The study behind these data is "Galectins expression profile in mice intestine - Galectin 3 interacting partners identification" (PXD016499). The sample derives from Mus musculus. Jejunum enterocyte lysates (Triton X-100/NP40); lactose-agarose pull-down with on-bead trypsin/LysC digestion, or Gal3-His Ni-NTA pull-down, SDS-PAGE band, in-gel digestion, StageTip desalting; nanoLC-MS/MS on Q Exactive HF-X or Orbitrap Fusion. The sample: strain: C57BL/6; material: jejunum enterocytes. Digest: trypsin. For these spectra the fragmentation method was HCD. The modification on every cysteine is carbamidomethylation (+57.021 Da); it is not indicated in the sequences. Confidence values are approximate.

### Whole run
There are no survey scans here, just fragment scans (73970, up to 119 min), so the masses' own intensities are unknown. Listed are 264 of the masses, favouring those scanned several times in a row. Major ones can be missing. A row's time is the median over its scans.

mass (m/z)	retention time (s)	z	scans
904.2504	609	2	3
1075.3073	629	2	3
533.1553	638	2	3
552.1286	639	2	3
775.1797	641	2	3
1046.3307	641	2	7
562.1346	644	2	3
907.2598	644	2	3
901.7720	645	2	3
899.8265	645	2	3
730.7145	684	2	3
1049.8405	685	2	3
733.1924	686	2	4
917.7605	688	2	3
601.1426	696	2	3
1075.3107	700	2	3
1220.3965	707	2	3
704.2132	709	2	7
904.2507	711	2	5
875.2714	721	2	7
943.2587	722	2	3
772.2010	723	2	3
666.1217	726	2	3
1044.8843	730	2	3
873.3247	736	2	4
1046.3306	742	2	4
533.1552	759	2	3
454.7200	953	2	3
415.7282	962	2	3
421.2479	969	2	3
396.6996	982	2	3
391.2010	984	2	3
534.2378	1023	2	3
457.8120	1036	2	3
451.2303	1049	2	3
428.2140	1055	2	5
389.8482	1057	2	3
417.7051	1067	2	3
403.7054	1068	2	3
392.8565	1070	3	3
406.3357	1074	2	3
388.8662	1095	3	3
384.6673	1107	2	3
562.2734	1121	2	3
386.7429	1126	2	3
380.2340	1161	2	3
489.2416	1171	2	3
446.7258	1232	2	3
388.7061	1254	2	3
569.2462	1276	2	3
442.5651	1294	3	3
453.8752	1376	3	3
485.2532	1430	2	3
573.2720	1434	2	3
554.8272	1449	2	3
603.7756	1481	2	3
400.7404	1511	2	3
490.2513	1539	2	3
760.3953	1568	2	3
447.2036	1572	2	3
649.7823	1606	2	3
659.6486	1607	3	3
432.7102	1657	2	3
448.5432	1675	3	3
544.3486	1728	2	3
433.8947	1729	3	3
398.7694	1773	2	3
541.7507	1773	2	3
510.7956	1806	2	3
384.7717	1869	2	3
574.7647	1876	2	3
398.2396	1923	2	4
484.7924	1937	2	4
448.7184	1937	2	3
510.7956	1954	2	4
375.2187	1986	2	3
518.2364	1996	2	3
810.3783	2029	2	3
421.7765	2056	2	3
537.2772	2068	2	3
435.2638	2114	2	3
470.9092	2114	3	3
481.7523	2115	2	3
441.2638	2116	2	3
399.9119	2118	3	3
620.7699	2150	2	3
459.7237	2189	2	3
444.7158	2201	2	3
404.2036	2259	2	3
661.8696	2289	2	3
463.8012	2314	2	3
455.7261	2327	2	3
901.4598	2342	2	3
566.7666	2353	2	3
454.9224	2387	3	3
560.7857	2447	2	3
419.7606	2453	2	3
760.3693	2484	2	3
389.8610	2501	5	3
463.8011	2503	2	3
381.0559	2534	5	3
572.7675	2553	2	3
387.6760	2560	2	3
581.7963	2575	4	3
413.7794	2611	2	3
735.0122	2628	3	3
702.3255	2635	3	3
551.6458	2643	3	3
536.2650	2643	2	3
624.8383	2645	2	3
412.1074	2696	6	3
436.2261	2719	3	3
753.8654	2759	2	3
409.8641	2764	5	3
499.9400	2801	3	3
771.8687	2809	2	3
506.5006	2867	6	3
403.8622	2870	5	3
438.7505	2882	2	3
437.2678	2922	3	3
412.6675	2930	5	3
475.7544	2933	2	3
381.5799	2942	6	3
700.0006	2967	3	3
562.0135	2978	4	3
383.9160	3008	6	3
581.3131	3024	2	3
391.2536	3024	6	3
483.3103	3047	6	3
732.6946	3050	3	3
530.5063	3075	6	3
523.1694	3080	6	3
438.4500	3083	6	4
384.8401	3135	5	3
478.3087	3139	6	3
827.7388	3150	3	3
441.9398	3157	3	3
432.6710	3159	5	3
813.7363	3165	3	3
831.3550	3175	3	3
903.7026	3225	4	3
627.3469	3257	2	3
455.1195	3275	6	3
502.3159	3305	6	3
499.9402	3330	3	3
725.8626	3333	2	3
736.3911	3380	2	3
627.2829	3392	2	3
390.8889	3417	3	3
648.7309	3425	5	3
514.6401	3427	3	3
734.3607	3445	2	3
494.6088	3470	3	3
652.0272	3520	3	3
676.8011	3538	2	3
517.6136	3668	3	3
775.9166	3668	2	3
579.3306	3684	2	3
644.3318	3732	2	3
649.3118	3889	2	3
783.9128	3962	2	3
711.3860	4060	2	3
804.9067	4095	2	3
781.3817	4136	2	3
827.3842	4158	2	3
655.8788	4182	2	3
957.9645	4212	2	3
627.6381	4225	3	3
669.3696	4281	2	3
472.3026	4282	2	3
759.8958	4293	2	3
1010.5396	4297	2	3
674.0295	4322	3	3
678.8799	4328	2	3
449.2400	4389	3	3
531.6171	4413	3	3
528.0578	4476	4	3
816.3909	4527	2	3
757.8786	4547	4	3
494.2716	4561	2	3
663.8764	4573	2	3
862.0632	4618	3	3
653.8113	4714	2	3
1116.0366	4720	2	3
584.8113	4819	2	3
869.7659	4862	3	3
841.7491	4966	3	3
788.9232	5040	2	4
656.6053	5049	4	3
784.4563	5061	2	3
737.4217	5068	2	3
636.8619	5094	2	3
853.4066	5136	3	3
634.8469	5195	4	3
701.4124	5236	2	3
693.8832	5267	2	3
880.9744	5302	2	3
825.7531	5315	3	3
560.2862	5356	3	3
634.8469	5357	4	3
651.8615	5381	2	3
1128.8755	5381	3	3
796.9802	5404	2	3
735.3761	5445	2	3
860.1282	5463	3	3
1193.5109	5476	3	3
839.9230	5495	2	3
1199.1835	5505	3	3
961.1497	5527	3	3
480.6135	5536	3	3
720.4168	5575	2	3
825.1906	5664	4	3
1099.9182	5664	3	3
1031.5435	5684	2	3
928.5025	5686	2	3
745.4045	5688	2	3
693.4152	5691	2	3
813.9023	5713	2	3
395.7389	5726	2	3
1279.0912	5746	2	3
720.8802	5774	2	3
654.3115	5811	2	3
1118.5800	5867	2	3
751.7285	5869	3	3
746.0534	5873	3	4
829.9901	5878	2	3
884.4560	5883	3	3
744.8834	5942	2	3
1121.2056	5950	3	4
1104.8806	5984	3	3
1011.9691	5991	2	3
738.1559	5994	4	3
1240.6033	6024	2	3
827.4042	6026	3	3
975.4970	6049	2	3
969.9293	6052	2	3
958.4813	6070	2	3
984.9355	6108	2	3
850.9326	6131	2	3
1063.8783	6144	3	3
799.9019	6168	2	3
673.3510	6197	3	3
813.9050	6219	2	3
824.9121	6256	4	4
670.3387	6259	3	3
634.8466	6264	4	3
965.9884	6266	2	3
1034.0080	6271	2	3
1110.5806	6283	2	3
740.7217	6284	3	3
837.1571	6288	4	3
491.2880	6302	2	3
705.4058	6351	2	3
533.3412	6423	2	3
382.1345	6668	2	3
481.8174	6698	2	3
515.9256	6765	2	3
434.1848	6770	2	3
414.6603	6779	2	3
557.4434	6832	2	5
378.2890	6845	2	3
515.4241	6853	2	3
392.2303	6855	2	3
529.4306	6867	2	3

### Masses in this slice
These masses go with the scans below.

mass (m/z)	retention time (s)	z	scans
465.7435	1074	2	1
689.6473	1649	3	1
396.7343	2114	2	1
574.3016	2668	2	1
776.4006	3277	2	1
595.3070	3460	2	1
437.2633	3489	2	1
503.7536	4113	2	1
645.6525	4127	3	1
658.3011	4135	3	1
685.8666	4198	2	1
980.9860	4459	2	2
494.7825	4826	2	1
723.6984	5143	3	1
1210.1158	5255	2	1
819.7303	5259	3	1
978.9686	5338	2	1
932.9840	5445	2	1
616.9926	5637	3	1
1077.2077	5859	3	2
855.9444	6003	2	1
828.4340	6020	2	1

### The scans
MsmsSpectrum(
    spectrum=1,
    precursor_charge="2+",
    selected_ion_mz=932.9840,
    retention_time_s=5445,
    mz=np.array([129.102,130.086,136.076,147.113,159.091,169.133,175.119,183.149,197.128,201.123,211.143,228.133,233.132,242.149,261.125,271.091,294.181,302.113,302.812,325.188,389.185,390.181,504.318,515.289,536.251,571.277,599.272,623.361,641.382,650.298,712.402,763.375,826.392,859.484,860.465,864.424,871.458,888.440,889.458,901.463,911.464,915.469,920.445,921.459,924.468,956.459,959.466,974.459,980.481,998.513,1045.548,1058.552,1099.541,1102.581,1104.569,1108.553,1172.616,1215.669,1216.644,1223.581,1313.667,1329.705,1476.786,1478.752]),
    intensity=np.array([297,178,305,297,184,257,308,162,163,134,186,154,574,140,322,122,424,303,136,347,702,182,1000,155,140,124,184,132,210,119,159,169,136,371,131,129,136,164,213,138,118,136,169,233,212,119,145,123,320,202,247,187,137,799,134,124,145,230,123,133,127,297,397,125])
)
Shortlist:
1. M[Oxidation]LQFNLGWFAHPIFK (0.99)
Peak annotations:
y4 504.318
y9 1102.581
b3 389.185
a2 233.132
y2 294.181
y12 1476.786
y7 859.484
b3-CH4SO 325.188
b2 261.125
y1 147.113
y11 1329.705
y1-H2O 129.102
y8 1045.548
y10 1215.669
prec-NH3²⁺ 924.468
y5 641.382
int(PI) 211.143
immonium W 159.091
y1-NH3 130.086
b6 763.375
b2-CH4SO 197.128
int(PI-CO) 183.149
y6 712.402
int(NL) 228.133
b4 536.251
int(LQ) 242.149
b5 650.298

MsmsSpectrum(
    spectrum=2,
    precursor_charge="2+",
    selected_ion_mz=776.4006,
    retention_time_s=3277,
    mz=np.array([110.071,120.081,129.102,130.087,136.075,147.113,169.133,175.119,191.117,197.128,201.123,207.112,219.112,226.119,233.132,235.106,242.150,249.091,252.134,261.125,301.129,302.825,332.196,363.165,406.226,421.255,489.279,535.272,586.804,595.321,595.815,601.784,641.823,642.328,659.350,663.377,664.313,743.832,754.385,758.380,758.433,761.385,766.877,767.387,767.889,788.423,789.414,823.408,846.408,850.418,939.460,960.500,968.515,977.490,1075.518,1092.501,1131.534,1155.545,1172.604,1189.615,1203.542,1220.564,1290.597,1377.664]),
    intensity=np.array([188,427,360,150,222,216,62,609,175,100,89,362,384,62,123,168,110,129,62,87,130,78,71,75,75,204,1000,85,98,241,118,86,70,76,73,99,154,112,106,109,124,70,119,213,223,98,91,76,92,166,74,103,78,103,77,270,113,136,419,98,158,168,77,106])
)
Shortlist:
1. SFQPDTGRIEVFR (0.99)
Peak annotations:
y8²⁺ 489.279
y1 175.119
immonium F 120.081
y10-NH3 1172.604
a2 207.112
y10²⁺ 595.321
prec-NH3²⁺ 767.889
prec-H2O²⁺ 767.387
y3 421.255
b2 235.106
b10 1131.534
b12 1377.664
y5 663.377
y10-NH3²⁺ 586.804
y10 1189.615
b3 363.165
y11²⁺ 659.350
int(QP) 226.119

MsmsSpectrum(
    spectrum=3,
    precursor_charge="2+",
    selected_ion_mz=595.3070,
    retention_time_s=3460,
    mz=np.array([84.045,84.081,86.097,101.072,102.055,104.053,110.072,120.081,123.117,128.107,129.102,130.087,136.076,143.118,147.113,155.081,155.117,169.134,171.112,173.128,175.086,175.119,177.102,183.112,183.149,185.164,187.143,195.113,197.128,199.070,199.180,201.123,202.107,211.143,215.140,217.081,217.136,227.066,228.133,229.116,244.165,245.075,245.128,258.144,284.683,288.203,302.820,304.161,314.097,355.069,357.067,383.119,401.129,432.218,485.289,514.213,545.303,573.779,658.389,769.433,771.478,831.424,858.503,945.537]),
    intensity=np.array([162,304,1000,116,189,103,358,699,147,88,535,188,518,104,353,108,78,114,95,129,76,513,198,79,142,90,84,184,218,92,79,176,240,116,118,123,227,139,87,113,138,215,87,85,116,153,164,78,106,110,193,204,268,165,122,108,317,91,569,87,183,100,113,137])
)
Shortlist:
1. [Acetyl]-SDSSIILQER (0.85)
2. none of these (0.15)
Peak annotations:
immonium L/I 86.097
y5 658.389
y1 175.119
y4 545.303
b4-H2O 401.129
b2 245.075
a1 102.055
y6 771.478
y3 432.218
immonium E-H2O 84.045
b2-H2O 227.066
y8 945.537
a2 217.081
immonium Q 101.072
y7 858.503
b5-H2O 514.213
b3-H2O 314.097
y2 304.161

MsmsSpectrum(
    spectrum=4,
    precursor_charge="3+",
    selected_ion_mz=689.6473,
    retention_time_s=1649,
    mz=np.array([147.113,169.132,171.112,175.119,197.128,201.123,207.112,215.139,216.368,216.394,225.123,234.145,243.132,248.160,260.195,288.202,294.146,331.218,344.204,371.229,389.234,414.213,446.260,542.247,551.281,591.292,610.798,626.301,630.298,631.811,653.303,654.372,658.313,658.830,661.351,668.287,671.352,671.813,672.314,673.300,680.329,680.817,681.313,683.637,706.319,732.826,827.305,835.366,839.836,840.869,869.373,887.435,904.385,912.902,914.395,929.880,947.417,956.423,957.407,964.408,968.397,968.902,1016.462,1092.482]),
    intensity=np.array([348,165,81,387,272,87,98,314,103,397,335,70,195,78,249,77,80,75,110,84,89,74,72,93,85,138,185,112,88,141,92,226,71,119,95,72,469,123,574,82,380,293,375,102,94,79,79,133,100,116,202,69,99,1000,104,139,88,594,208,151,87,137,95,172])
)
Shortlist:
1. [Acetyl]-LSSGSEEDKKEEDSDEIK (0.85)
2. none of these (0.15)
Peak annotations:
y16²⁺ 912.902
y17²⁺ 956.423
b12-H2O²⁺ 672.314
b12²⁺ 681.313
y1 147.113
b2-H2O 225.123
a2 215.139
y2 260.195
b9-H2O 957.407
y15²⁺ 869.373
b2 243.132
y10²⁺ 610.798
y9 1092.482
y8 964.408
y5 591.292
y7 835.366
y14²⁺ 840.869
prec-H2O³⁺ 683.637
b15²⁺ 839.836
b16²⁺ 904.385
y6 706.319
y3 389.234
y17-H2O²⁺ 947.417
y3-H2O 371.229
y12²⁺ 732.826

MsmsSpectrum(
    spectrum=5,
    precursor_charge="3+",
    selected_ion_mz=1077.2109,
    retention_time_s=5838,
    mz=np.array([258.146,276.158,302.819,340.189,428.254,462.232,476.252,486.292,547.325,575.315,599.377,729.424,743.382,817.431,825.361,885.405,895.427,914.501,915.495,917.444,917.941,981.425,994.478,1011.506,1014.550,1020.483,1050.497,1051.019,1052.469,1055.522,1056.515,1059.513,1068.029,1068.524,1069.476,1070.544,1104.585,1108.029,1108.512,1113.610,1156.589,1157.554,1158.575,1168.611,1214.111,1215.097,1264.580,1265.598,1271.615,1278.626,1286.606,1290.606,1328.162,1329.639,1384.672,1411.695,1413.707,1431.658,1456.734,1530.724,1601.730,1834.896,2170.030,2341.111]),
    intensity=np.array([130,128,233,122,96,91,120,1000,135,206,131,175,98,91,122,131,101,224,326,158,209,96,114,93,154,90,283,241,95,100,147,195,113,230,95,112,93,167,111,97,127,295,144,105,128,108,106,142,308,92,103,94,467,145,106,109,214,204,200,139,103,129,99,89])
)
Shortlist:
1. VAFSGILDIVDIRNDAVGGCENPSMIPIEK (0.90)
Peak annotations:
y4 486.292
y24²⁺ 1328.162
y23²⁺ 1271.615
y21²⁺ 1157.554
y19²⁺ 1050.497
y8 914.501
b6 575.315
y13 1431.658
y27²⁺ 1456.734
y20²⁺ 1108.029
b22²⁺ 1158.575
y14 1530.724
a6 547.325
y5 599.377
y2-H2O 258.146
y2 276.158
y22²⁺ 1214.111
int(PIE) 340.189
y9-NH3 1011.506
b5 462.232

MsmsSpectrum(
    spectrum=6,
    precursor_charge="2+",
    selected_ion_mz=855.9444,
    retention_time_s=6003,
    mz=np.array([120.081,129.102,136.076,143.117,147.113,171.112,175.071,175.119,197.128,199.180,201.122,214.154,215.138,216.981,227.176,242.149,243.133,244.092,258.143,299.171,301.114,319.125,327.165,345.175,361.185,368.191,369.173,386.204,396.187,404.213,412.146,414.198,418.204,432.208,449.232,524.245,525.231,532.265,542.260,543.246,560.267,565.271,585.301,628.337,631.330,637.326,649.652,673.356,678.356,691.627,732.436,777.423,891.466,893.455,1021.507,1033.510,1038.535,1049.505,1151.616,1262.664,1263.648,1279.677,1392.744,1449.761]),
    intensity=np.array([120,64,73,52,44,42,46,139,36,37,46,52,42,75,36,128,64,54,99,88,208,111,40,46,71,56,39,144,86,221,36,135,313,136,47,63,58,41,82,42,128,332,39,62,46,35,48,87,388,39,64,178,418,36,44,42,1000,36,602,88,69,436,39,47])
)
Shortlist:
1. SSSGLQIFNVLFGGER (0.99)
Peak annotations:
y9 1038.535
y10 1151.616
y11 1279.677
y8 891.466
y6 678.356
y5 565.271
y4 418.204
a5 404.213
b4-H2O 301.114
y7 777.423
int(SGLQ) 386.204
y1 175.119
b5 432.208
b5-H2O 414.198
int(LQ) 242.149
b6 560.267
immonium F 120.081
b4 319.125
int(SGL) 258.143
int(GLQ) 299.171
b7 673.356
b6-H2O 542.260
y3 361.185
b3-H2O 244.092
int(LQ-CO) 214.154
int(GL-CO) 143.117
b2 175.071
int(SSGL) 345.175
y9-NH3 1021.507
int(GL) 171.112

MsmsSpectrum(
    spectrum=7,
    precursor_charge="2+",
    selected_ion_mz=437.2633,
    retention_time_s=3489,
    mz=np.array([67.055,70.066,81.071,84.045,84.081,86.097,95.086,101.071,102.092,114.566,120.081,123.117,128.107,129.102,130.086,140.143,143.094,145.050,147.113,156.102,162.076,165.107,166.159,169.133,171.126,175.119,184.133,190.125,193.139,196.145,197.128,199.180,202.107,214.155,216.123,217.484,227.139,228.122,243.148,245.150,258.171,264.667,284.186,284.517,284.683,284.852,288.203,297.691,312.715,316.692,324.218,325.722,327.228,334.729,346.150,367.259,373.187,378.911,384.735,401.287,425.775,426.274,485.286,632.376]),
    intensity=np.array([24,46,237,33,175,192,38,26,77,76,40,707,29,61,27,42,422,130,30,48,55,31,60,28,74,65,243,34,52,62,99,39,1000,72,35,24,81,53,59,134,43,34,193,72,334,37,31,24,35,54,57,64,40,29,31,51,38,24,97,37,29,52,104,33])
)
Shortlist:
1. QLPFQLK (0.70)
2. none of these (0.30)
Peak annotations:
immonium L/I 86.097
immonium K-NH3 84.081
a2 214.155
y1-H2O 129.102
y5²⁺ 316.692
immonium P 70.066
immonium F 120.081
immonium Q-NH3 84.045
y5 632.376
y1 147.113
y1-NH3 130.086
a1 101.071

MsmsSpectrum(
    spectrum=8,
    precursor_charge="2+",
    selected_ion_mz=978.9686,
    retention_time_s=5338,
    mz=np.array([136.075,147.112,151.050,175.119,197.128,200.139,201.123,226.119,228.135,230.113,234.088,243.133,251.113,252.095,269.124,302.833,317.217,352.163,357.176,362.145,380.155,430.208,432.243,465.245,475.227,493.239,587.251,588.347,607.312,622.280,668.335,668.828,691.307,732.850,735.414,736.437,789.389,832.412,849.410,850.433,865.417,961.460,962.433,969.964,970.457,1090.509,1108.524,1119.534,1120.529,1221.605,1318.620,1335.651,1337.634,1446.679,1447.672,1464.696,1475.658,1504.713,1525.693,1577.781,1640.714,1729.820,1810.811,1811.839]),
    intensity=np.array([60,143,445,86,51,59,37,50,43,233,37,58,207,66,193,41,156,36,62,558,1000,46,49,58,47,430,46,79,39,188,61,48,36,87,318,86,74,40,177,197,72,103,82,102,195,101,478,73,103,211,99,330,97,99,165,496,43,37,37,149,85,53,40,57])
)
Shortlist: not identified

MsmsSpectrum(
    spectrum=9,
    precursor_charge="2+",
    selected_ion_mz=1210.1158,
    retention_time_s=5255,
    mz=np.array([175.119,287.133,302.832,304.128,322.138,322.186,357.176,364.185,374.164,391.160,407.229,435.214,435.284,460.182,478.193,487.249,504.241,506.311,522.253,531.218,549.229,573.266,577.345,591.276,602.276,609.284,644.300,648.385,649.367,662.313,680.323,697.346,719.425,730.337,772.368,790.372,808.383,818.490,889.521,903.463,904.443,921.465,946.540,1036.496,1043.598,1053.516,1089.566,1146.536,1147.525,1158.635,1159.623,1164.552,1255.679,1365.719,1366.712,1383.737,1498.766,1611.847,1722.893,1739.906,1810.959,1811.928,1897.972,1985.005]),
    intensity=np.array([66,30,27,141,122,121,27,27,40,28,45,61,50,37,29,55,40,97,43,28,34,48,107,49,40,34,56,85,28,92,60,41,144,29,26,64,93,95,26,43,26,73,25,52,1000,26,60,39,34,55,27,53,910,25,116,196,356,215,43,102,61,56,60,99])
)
Shortlist:
1. ASYISSAQLDQPDPGAVAAAAIFR (0.99)
Peak annotations:
y11 1043.598
y13 1255.679
y15 1498.766
y16 1611.847
y14 1383.737
y7 719.425
b3-H2O 304.128
b3 322.138
y2 322.186
y14-NH3 1366.712
y5 577.345
y17 1739.906
y20 1985.005
y4 506.311
y8 818.490
b8 808.383
b7-H2O 662.313
y6 648.385
b9 921.465
y1 175.119
b8-H2O 790.372
y18 1810.959
b7 680.323
y19 1897.972
y12 1158.635
b11 1164.552
b10 1036.496
b6-H2O 591.276
b5 522.253
b9-H2O 903.463
y17-NH3 1722.893
b5-H2O 504.241
int(SSAQ) 374.164
b11-H2O 1146.536
b11-NH3 1147.525
b6 609.284
int(SAQ) 287.133
int(SYI) 364.185
int(QLD) 357.176
b9-NH3 904.443
y9 889.521
y14-H2O 1365.719
y10 946.540

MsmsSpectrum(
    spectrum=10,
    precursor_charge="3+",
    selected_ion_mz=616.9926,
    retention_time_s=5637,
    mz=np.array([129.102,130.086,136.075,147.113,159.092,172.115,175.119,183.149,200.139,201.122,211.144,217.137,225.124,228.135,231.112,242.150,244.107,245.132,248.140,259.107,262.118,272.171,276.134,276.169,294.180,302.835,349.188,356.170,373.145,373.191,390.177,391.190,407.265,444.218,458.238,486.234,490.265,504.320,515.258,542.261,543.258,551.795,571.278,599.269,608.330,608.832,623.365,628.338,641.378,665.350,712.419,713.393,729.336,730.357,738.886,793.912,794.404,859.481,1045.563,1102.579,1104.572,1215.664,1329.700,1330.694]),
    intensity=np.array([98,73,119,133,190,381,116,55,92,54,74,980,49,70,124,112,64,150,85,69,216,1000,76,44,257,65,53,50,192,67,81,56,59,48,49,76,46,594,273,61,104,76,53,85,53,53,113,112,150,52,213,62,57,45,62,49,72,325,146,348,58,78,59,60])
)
Compared with scan 1, this peptide measures about 16.00 Da lighter. Shared peaks include that scan's y4, y5, y6, y7, y8, y9, y10 and y11. Shifted by that mass: that scan's b2 to 245.132, b3 to 373.191.
Shortlist:
1. MLQFNLGWFAHPIFK (0.99)
Peak annotations:
a2 217.137
y4 504.320
y9 1102.579
y7 859.481
y2 294.180
int(FN) 262.118
y6 712.419
immonium W 159.092
b2 245.132
y5 641.378
y8 1045.563
y1 147.113
int(LQ) 242.150
y1-H2O 129.102
int(NL-CO) 200.139
int(QF-CO) 248.140
int(QFN) 390.177
y10 1215.664
y9²⁺ 551.795
int(QF) 276.134
int(PI) 211.144
y1-NH3 130.086
y13-NH3²⁺ 794.404
int(NL) 228.135
b3 373.191
int(GW) 244.107
y12²⁺ 738.886
y11 13C 1330.694
y3 407.265
y11 1329.700
int(PI-CO) 183.149
y10²⁺ 608.330
y10²⁺ 13C 608.832
y11²⁺ 665.350
b3-NH3 356.170
b6-NH3 730.357
y2-H2O 276.169

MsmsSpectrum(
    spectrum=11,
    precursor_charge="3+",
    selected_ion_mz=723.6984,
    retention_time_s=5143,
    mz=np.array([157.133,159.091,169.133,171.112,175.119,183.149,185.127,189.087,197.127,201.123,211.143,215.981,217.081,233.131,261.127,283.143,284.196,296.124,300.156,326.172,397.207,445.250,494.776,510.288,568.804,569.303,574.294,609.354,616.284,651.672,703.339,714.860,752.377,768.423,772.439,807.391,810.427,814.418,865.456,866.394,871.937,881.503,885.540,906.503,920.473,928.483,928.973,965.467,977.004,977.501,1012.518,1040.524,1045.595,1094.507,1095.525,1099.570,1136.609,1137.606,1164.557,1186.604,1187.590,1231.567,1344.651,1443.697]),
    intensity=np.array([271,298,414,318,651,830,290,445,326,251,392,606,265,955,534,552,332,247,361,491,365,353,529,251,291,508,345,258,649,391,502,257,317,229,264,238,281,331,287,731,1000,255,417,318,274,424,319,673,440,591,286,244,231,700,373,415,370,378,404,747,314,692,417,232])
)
Shortlist:
1. DTPLDAIVIHEVYEEGAAAR (0.99)
Peak annotations:
y16²⁺ 871.937
b11-H2O 1186.604
y8 866.394
y10 1094.507
y11 1231.567
y9 965.467
y1 175.119
y11²⁺ 616.284
y18²⁺ 13C 977.501
y7 703.339
int(PLD) 326.172
a2 189.087
y18²⁺ 977.004
y17²⁺ 928.483
y12 1344.651
y18³⁺ 651.672
int(PLDA) 397.207
int(LDA) 300.156
y5 445.250
y6 574.294
int(AIV) 284.196
y15²⁺ 814.418
b2 217.081
int(PLDAIV) 609.354
int(PLDAI) 510.288
b3-H2O 296.124
y13 1443.697

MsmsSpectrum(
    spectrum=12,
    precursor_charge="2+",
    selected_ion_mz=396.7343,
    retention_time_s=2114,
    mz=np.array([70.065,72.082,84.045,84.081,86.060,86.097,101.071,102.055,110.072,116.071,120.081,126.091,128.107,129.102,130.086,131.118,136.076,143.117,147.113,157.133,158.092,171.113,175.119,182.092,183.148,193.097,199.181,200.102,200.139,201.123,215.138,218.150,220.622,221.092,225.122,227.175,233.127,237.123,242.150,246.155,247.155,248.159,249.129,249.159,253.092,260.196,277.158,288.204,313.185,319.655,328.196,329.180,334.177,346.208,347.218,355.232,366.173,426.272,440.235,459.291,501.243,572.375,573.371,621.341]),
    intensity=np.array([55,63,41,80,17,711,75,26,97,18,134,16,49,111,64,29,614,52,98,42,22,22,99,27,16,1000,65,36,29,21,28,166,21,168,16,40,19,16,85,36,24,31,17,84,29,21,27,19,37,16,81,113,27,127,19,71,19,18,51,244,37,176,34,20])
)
Shortlist:
1. GYILQAK (0.99)
Peak annotations:
a2 193.097
immonium L/I 86.097
immonium Y 136.076
y4 459.291
y5 572.375
b2 221.092
y2 218.150
y3 346.208
y3-NH3 329.180
y1-H2O 129.102
y1 147.113
int(LQ) 242.150
y3-H2O 328.196
immonium K-NH3 84.081
immonium Q 101.071
int(ILQ) 355.232
int(IL-CO) 199.181
y1-NH3 130.086
immonium Q-NH3 84.045
int(IL) 227.175
int(LQA) 313.185
int(QA) 200.102
y2-H2O 200.139
b3 334.177
y2-NH3 201.123
int(ILQA) 426.272

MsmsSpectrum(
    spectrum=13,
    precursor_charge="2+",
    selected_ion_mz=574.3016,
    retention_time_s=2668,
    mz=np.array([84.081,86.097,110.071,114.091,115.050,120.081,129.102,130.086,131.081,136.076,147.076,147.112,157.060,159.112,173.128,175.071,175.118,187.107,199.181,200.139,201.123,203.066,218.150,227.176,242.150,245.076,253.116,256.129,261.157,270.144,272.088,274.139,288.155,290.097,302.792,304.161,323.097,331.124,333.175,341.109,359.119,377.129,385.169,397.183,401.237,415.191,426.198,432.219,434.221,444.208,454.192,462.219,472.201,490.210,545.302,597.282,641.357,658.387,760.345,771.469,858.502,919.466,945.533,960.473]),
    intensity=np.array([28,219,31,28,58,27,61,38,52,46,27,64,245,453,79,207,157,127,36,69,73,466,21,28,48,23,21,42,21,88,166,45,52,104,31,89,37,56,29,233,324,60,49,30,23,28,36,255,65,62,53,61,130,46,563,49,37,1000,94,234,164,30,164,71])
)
Compared with scan 3, the neutral mass is about 42.01 Da lighter. Recurring here: that scan's y1, y2, y3, y4, y5, y6, y7 and y8. Moved by the same mass: that scan's b2 to 203.066.
Shortlist:
1. SDSSIILQER (0.99)
Peak annotations:
y5 658.387
y4 545.302
b2 203.066
b4-H2O 359.119
y3 432.219
y6 771.469
immonium L/I 86.097
a2 175.071
b3-H2O 272.088
y7 858.502
y8 945.533
y1 175.118
b5-H2O 472.201
b3 290.097
y2 304.161
int(SSI-H2O) 270.144
int(SI-CO) 173.128
int(SI) 201.123
a5 462.219
b4 377.129
int(SSI) 288.155
int(LQ) 242.150
b5 490.210
y5-NH3 641.357
int(II-CO) 199.181
y3-NH3 415.191
int(II) 227.176
int(SSII) 401.237

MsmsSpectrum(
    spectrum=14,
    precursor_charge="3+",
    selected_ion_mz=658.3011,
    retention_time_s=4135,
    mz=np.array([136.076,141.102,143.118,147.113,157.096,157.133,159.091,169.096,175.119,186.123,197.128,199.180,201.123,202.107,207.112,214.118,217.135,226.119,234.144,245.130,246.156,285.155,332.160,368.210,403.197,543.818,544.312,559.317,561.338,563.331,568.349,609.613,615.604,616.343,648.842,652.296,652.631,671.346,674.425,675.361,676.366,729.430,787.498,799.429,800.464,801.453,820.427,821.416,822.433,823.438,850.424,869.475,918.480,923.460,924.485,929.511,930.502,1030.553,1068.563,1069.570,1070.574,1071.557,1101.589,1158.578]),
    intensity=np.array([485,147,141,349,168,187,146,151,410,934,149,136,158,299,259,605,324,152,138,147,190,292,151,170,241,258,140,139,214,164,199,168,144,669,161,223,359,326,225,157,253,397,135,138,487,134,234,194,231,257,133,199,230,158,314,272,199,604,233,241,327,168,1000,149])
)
Shortlist: unassigned

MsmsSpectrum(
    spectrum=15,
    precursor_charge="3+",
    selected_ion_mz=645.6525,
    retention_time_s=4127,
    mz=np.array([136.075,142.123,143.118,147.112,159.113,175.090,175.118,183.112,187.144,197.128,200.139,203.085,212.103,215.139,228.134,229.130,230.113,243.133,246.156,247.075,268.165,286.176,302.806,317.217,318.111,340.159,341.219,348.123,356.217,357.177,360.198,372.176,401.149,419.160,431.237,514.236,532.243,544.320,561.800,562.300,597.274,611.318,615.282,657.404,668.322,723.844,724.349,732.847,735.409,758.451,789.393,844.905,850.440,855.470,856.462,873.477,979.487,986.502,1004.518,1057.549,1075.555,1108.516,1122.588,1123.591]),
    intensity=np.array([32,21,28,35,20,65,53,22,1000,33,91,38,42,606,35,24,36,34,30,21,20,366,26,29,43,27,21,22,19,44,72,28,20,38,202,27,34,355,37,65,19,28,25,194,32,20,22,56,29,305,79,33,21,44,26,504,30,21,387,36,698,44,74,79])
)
Shortlist:
1. AGTQIENIEEDFRDGLK (0.90)
Peak annotations:
y13²⁺ 789.393
y12²⁺ 732.847
y9 1108.516
b3-H2O 212.103
b3 230.113
y1 147.112
y14-NH3²⁺ 844.905
y11²⁺ 668.322
y8 979.487
y3 317.217
y6 735.409
y10²⁺ 611.318
b4-H2O 340.159
y12-NH3²⁺ 724.349
y7 850.440
y3²⁺ 159.113
y12-H2O²⁺ 723.844

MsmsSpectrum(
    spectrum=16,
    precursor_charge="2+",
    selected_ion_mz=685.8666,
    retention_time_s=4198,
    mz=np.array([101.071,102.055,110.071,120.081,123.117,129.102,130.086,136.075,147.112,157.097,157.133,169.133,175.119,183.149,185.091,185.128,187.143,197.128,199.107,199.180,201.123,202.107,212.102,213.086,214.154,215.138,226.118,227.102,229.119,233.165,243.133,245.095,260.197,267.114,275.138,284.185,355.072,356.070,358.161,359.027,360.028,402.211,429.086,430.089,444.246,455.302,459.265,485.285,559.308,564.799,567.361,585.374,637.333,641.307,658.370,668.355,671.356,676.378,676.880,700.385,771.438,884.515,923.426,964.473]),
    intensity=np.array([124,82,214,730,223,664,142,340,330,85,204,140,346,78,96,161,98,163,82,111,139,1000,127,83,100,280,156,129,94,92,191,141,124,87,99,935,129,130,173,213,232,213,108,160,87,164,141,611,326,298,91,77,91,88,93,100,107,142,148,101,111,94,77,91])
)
Shortlist:
1. LEPM[Oxidation]IAPDLDLK (0.90)
Peak annotations:
y1-H2O 129.102
y1 147.112
y10²⁺ 564.799
a2 215.138
b2 243.133
y1-NH3 130.086
y2 260.197
y7 771.438
b6 671.356
y6 700.385
y8 884.515
immonium E 102.055

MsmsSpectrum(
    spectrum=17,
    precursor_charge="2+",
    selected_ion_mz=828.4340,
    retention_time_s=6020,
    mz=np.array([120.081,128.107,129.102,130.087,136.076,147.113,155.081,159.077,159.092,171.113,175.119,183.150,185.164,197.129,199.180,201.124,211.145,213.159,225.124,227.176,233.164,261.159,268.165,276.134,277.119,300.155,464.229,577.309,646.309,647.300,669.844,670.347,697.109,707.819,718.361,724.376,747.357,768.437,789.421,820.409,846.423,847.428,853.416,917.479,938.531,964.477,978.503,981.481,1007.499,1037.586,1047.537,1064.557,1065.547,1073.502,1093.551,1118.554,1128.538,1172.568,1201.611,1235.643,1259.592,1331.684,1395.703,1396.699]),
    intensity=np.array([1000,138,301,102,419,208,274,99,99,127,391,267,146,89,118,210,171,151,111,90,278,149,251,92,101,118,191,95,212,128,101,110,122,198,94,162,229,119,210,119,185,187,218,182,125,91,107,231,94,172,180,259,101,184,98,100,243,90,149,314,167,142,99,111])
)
Shortlist:
1. FLGPLFQEFLAAM[Oxidation]R (0.99)
Peak annotations:
immonium F 120.081
y1 175.119
a2 233.164
int(LGP) 268.165
y9 1128.538
y8 981.481
y7 853.416
y7-CH4SO 789.421
y4 464.229
y8-CH4SO 917.479
y6 724.376
b2 261.159
y12 13C 1396.699
y11²⁺ 13C 670.347
y11²⁺ 669.844
y12 1395.703
y5 577.309

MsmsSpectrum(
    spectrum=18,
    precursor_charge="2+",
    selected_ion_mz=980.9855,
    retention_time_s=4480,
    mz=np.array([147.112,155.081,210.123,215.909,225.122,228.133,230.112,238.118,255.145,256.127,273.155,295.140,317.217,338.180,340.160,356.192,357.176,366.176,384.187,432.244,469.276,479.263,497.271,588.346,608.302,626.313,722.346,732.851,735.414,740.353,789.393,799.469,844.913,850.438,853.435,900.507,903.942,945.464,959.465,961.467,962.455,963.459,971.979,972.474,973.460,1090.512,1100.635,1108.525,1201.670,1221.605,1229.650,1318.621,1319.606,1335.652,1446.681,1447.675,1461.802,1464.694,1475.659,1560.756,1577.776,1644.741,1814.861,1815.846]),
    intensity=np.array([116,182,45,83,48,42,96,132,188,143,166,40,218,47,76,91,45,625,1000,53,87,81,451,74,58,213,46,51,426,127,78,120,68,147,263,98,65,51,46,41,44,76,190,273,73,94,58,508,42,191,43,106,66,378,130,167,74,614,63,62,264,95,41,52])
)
Against scan 15, this peptide measures about 26.02 Da heavier. The peaks in common include that scan's y1, y3, y6, y7, y9, y12²⁺ and y13²⁺. Shifted by that mass: scan 15's b3 to 256.127.
Shortlist:
1. [Delta:H(2)C(2)]-AGTQIENIEEDFRDGLK (0.80)
2. none of these (0.20)
Peak annotations:
b4 384.187
b4-H2O 366.176
y12 1464.694
y9 1108.525
b5 497.271
y6 735.414
y11 1335.652
prec-NH3²⁺ 972.474
y13 1577.776
b8 853.435
y3 317.217
b6 626.313
y10 1221.605
prec-H2O²⁺ 971.979
b2 155.081
y12-NH3 1447.675
y7 850.438
b3 256.127
b3-H2O 238.118
y12-H2O 1446.681
b7 740.353
y1 147.112
y11-NH3 1318.621
int(TQ) 230.112
b14 1644.741
y9-H2O 1090.512
a4 356.192
a5 469.276
b5-H2O 479.263
y13²⁺ 789.393
y5 588.346
y14-NH3²⁺ 844.913
y15²⁺ 903.942
y13-NH3 1560.756
b6-H2O 608.302
y4 432.244
y12²⁺ 732.851
b7-H2O 722.346
int(IEN) 357.176
y8-NH3 962.455
a3 228.133
b16 1814.861
y8-H2O 961.467

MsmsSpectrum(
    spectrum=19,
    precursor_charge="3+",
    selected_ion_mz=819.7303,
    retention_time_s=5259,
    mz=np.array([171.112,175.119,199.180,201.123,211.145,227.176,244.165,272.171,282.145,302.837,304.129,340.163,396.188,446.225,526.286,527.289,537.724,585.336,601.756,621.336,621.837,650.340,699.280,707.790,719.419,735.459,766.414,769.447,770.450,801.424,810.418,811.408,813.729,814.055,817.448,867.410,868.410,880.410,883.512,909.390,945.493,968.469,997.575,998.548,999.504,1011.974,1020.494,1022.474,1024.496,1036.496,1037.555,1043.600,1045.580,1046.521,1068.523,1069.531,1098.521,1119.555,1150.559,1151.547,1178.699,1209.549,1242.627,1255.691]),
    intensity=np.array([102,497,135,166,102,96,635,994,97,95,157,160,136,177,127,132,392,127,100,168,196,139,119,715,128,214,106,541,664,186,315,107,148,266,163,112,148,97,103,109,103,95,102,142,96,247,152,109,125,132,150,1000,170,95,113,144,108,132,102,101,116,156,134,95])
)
Shortlist:
1. ASYISSAQLDQPDPGAVAAAAIFR + a potassium ion in place of a proton (+37.956 Da) (site open) (0.40)
2. none of these (0.60)
Peak annotations:
y11 1043.600
y1 175.119
prec-NH3³⁺ 814.055
y20²⁺ 1011.974
b3-H2O 304.129
prec-H2O³⁺ 813.729
y7 719.419
y21²⁺ 1068.523
y19²⁺ 968.469
y13 1255.691

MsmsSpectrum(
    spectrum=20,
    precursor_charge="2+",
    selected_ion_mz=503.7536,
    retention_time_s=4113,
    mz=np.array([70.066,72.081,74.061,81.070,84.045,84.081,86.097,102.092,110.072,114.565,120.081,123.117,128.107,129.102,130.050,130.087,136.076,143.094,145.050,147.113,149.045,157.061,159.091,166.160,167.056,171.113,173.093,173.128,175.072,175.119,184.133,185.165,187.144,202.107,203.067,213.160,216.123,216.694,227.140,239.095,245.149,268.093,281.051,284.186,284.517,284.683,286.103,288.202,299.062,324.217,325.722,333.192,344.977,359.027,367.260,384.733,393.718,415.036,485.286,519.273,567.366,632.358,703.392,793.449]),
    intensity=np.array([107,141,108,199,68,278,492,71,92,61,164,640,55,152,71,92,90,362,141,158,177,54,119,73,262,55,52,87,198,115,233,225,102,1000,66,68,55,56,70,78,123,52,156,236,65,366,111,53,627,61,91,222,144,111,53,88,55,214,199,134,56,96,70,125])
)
Shortlist:
1. DSTALWWK (0.99)
Peak annotations:
immonium L/I 86.097
immonium K-NH3 84.081
y2 333.192
a2 175.072
y1 147.113
y1-H2O 129.102
y3 519.273
immonium W 159.091
b3-H2O 286.103
immonium T 74.061
y4 632.358
y1-NH3 130.087
y5 703.392
b2 203.067
y6-H2O²⁺ 393.718

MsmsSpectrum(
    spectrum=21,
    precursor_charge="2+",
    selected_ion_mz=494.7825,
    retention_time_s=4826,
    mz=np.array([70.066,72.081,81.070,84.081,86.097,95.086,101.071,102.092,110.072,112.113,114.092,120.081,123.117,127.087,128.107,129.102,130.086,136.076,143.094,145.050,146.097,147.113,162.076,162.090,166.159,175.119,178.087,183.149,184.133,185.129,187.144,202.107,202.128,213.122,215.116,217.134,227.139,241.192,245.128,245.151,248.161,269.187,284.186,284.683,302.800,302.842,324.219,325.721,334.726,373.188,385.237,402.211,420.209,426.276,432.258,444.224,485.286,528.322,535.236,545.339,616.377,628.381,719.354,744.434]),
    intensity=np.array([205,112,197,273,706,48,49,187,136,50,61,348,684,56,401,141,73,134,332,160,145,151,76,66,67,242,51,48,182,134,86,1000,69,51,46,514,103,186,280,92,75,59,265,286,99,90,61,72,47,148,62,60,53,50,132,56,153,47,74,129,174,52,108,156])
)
Shortlist:
1. [Delta:H(2)C(2)]-FAQALGSLR (0.85)
2. none of these (0.15)
Peak annotations:
immonium L/I 86.097
a2 217.134
immonium F 120.081
b2 245.128
y1 175.119
y6 616.377
y7 744.434
b3 373.188
a1 146.097
y4 432.258
y5 545.339
b4 444.224
immonium Q 101.071
y5-NH3 528.322

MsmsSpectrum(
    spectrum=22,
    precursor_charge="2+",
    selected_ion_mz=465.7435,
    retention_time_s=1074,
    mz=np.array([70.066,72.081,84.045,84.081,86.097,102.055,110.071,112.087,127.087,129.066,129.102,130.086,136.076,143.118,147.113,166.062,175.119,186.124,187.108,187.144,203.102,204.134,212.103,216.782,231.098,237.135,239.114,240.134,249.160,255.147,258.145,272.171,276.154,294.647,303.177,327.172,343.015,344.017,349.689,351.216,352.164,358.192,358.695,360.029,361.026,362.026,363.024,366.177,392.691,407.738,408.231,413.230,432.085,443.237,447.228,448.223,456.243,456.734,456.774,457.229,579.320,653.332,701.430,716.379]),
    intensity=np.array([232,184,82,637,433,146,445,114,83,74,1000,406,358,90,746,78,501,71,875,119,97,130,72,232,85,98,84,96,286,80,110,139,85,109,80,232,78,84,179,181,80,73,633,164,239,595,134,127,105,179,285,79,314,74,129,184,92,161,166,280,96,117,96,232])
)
Shortlist:
1. DVHRFEK (0.98)
Peak annotations:
y1-H2O 129.102
a2 187.108
y1 147.113
immonium K-NH3 84.081
y5²⁺ 358.695
immonium H 110.071
y1-NH3 130.086
y6²⁺ 408.231
prec-NH3²⁺ 457.229
y5 716.379
immonium V 72.081
y5-H2O²⁺ 349.689
prec-H2O²⁺ 456.734
immonium E 102.055
immonium R-NH3 112.087
y2-H2O 258.145
b6²⁺ 392.691
y4 579.320
y2 276.154
immonium E-H2O 84.045
b3 352.164

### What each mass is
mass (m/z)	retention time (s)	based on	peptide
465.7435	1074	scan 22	DVHRFEK
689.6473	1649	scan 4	[Acetyl]-LSSGSEEDKKEEDSDEIK
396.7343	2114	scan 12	GYILQAK
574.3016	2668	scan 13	SDSSIILQER
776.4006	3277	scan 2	SFQPDTGRIEVFR
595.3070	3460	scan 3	[Acetyl]-SDSSIILQER
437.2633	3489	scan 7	QLPFQLK (uncertain)
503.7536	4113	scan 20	DSTALWWK
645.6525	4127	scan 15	AGTQIENIEEDFRDGLK
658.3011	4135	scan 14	unassigned
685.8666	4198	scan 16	LEPM[Oxidation]IAPDLDLK
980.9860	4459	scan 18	[Delta:H(2)C(2)]-AGTQIENIEEDFRDGLK (uncertain)
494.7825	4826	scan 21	[Delta:H(2)C(2)]-FAQALGSLR
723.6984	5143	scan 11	DTPLDAIVIHEVYEEGAAAR
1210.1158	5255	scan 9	ASYISSAQLDQPDPGAVAAAAIFR
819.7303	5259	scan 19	ASYISSAQLDQPDPGAVAAAAIFR + a potassium ion in place of a proton (+37.956 Da) (site open) (only a guess)
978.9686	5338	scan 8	unassigned
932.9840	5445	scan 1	M[Oxidation]LQFNLGWFAHPIFK
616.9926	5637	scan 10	MLQFNLGWFAHPIFK
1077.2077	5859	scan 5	VAFSGILDIVDIRNDAVGGCENPSMIPIEK
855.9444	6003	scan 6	SSSGLQIFNVLFGGER
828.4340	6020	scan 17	FLGPLFQEFLAAM[Oxidation]R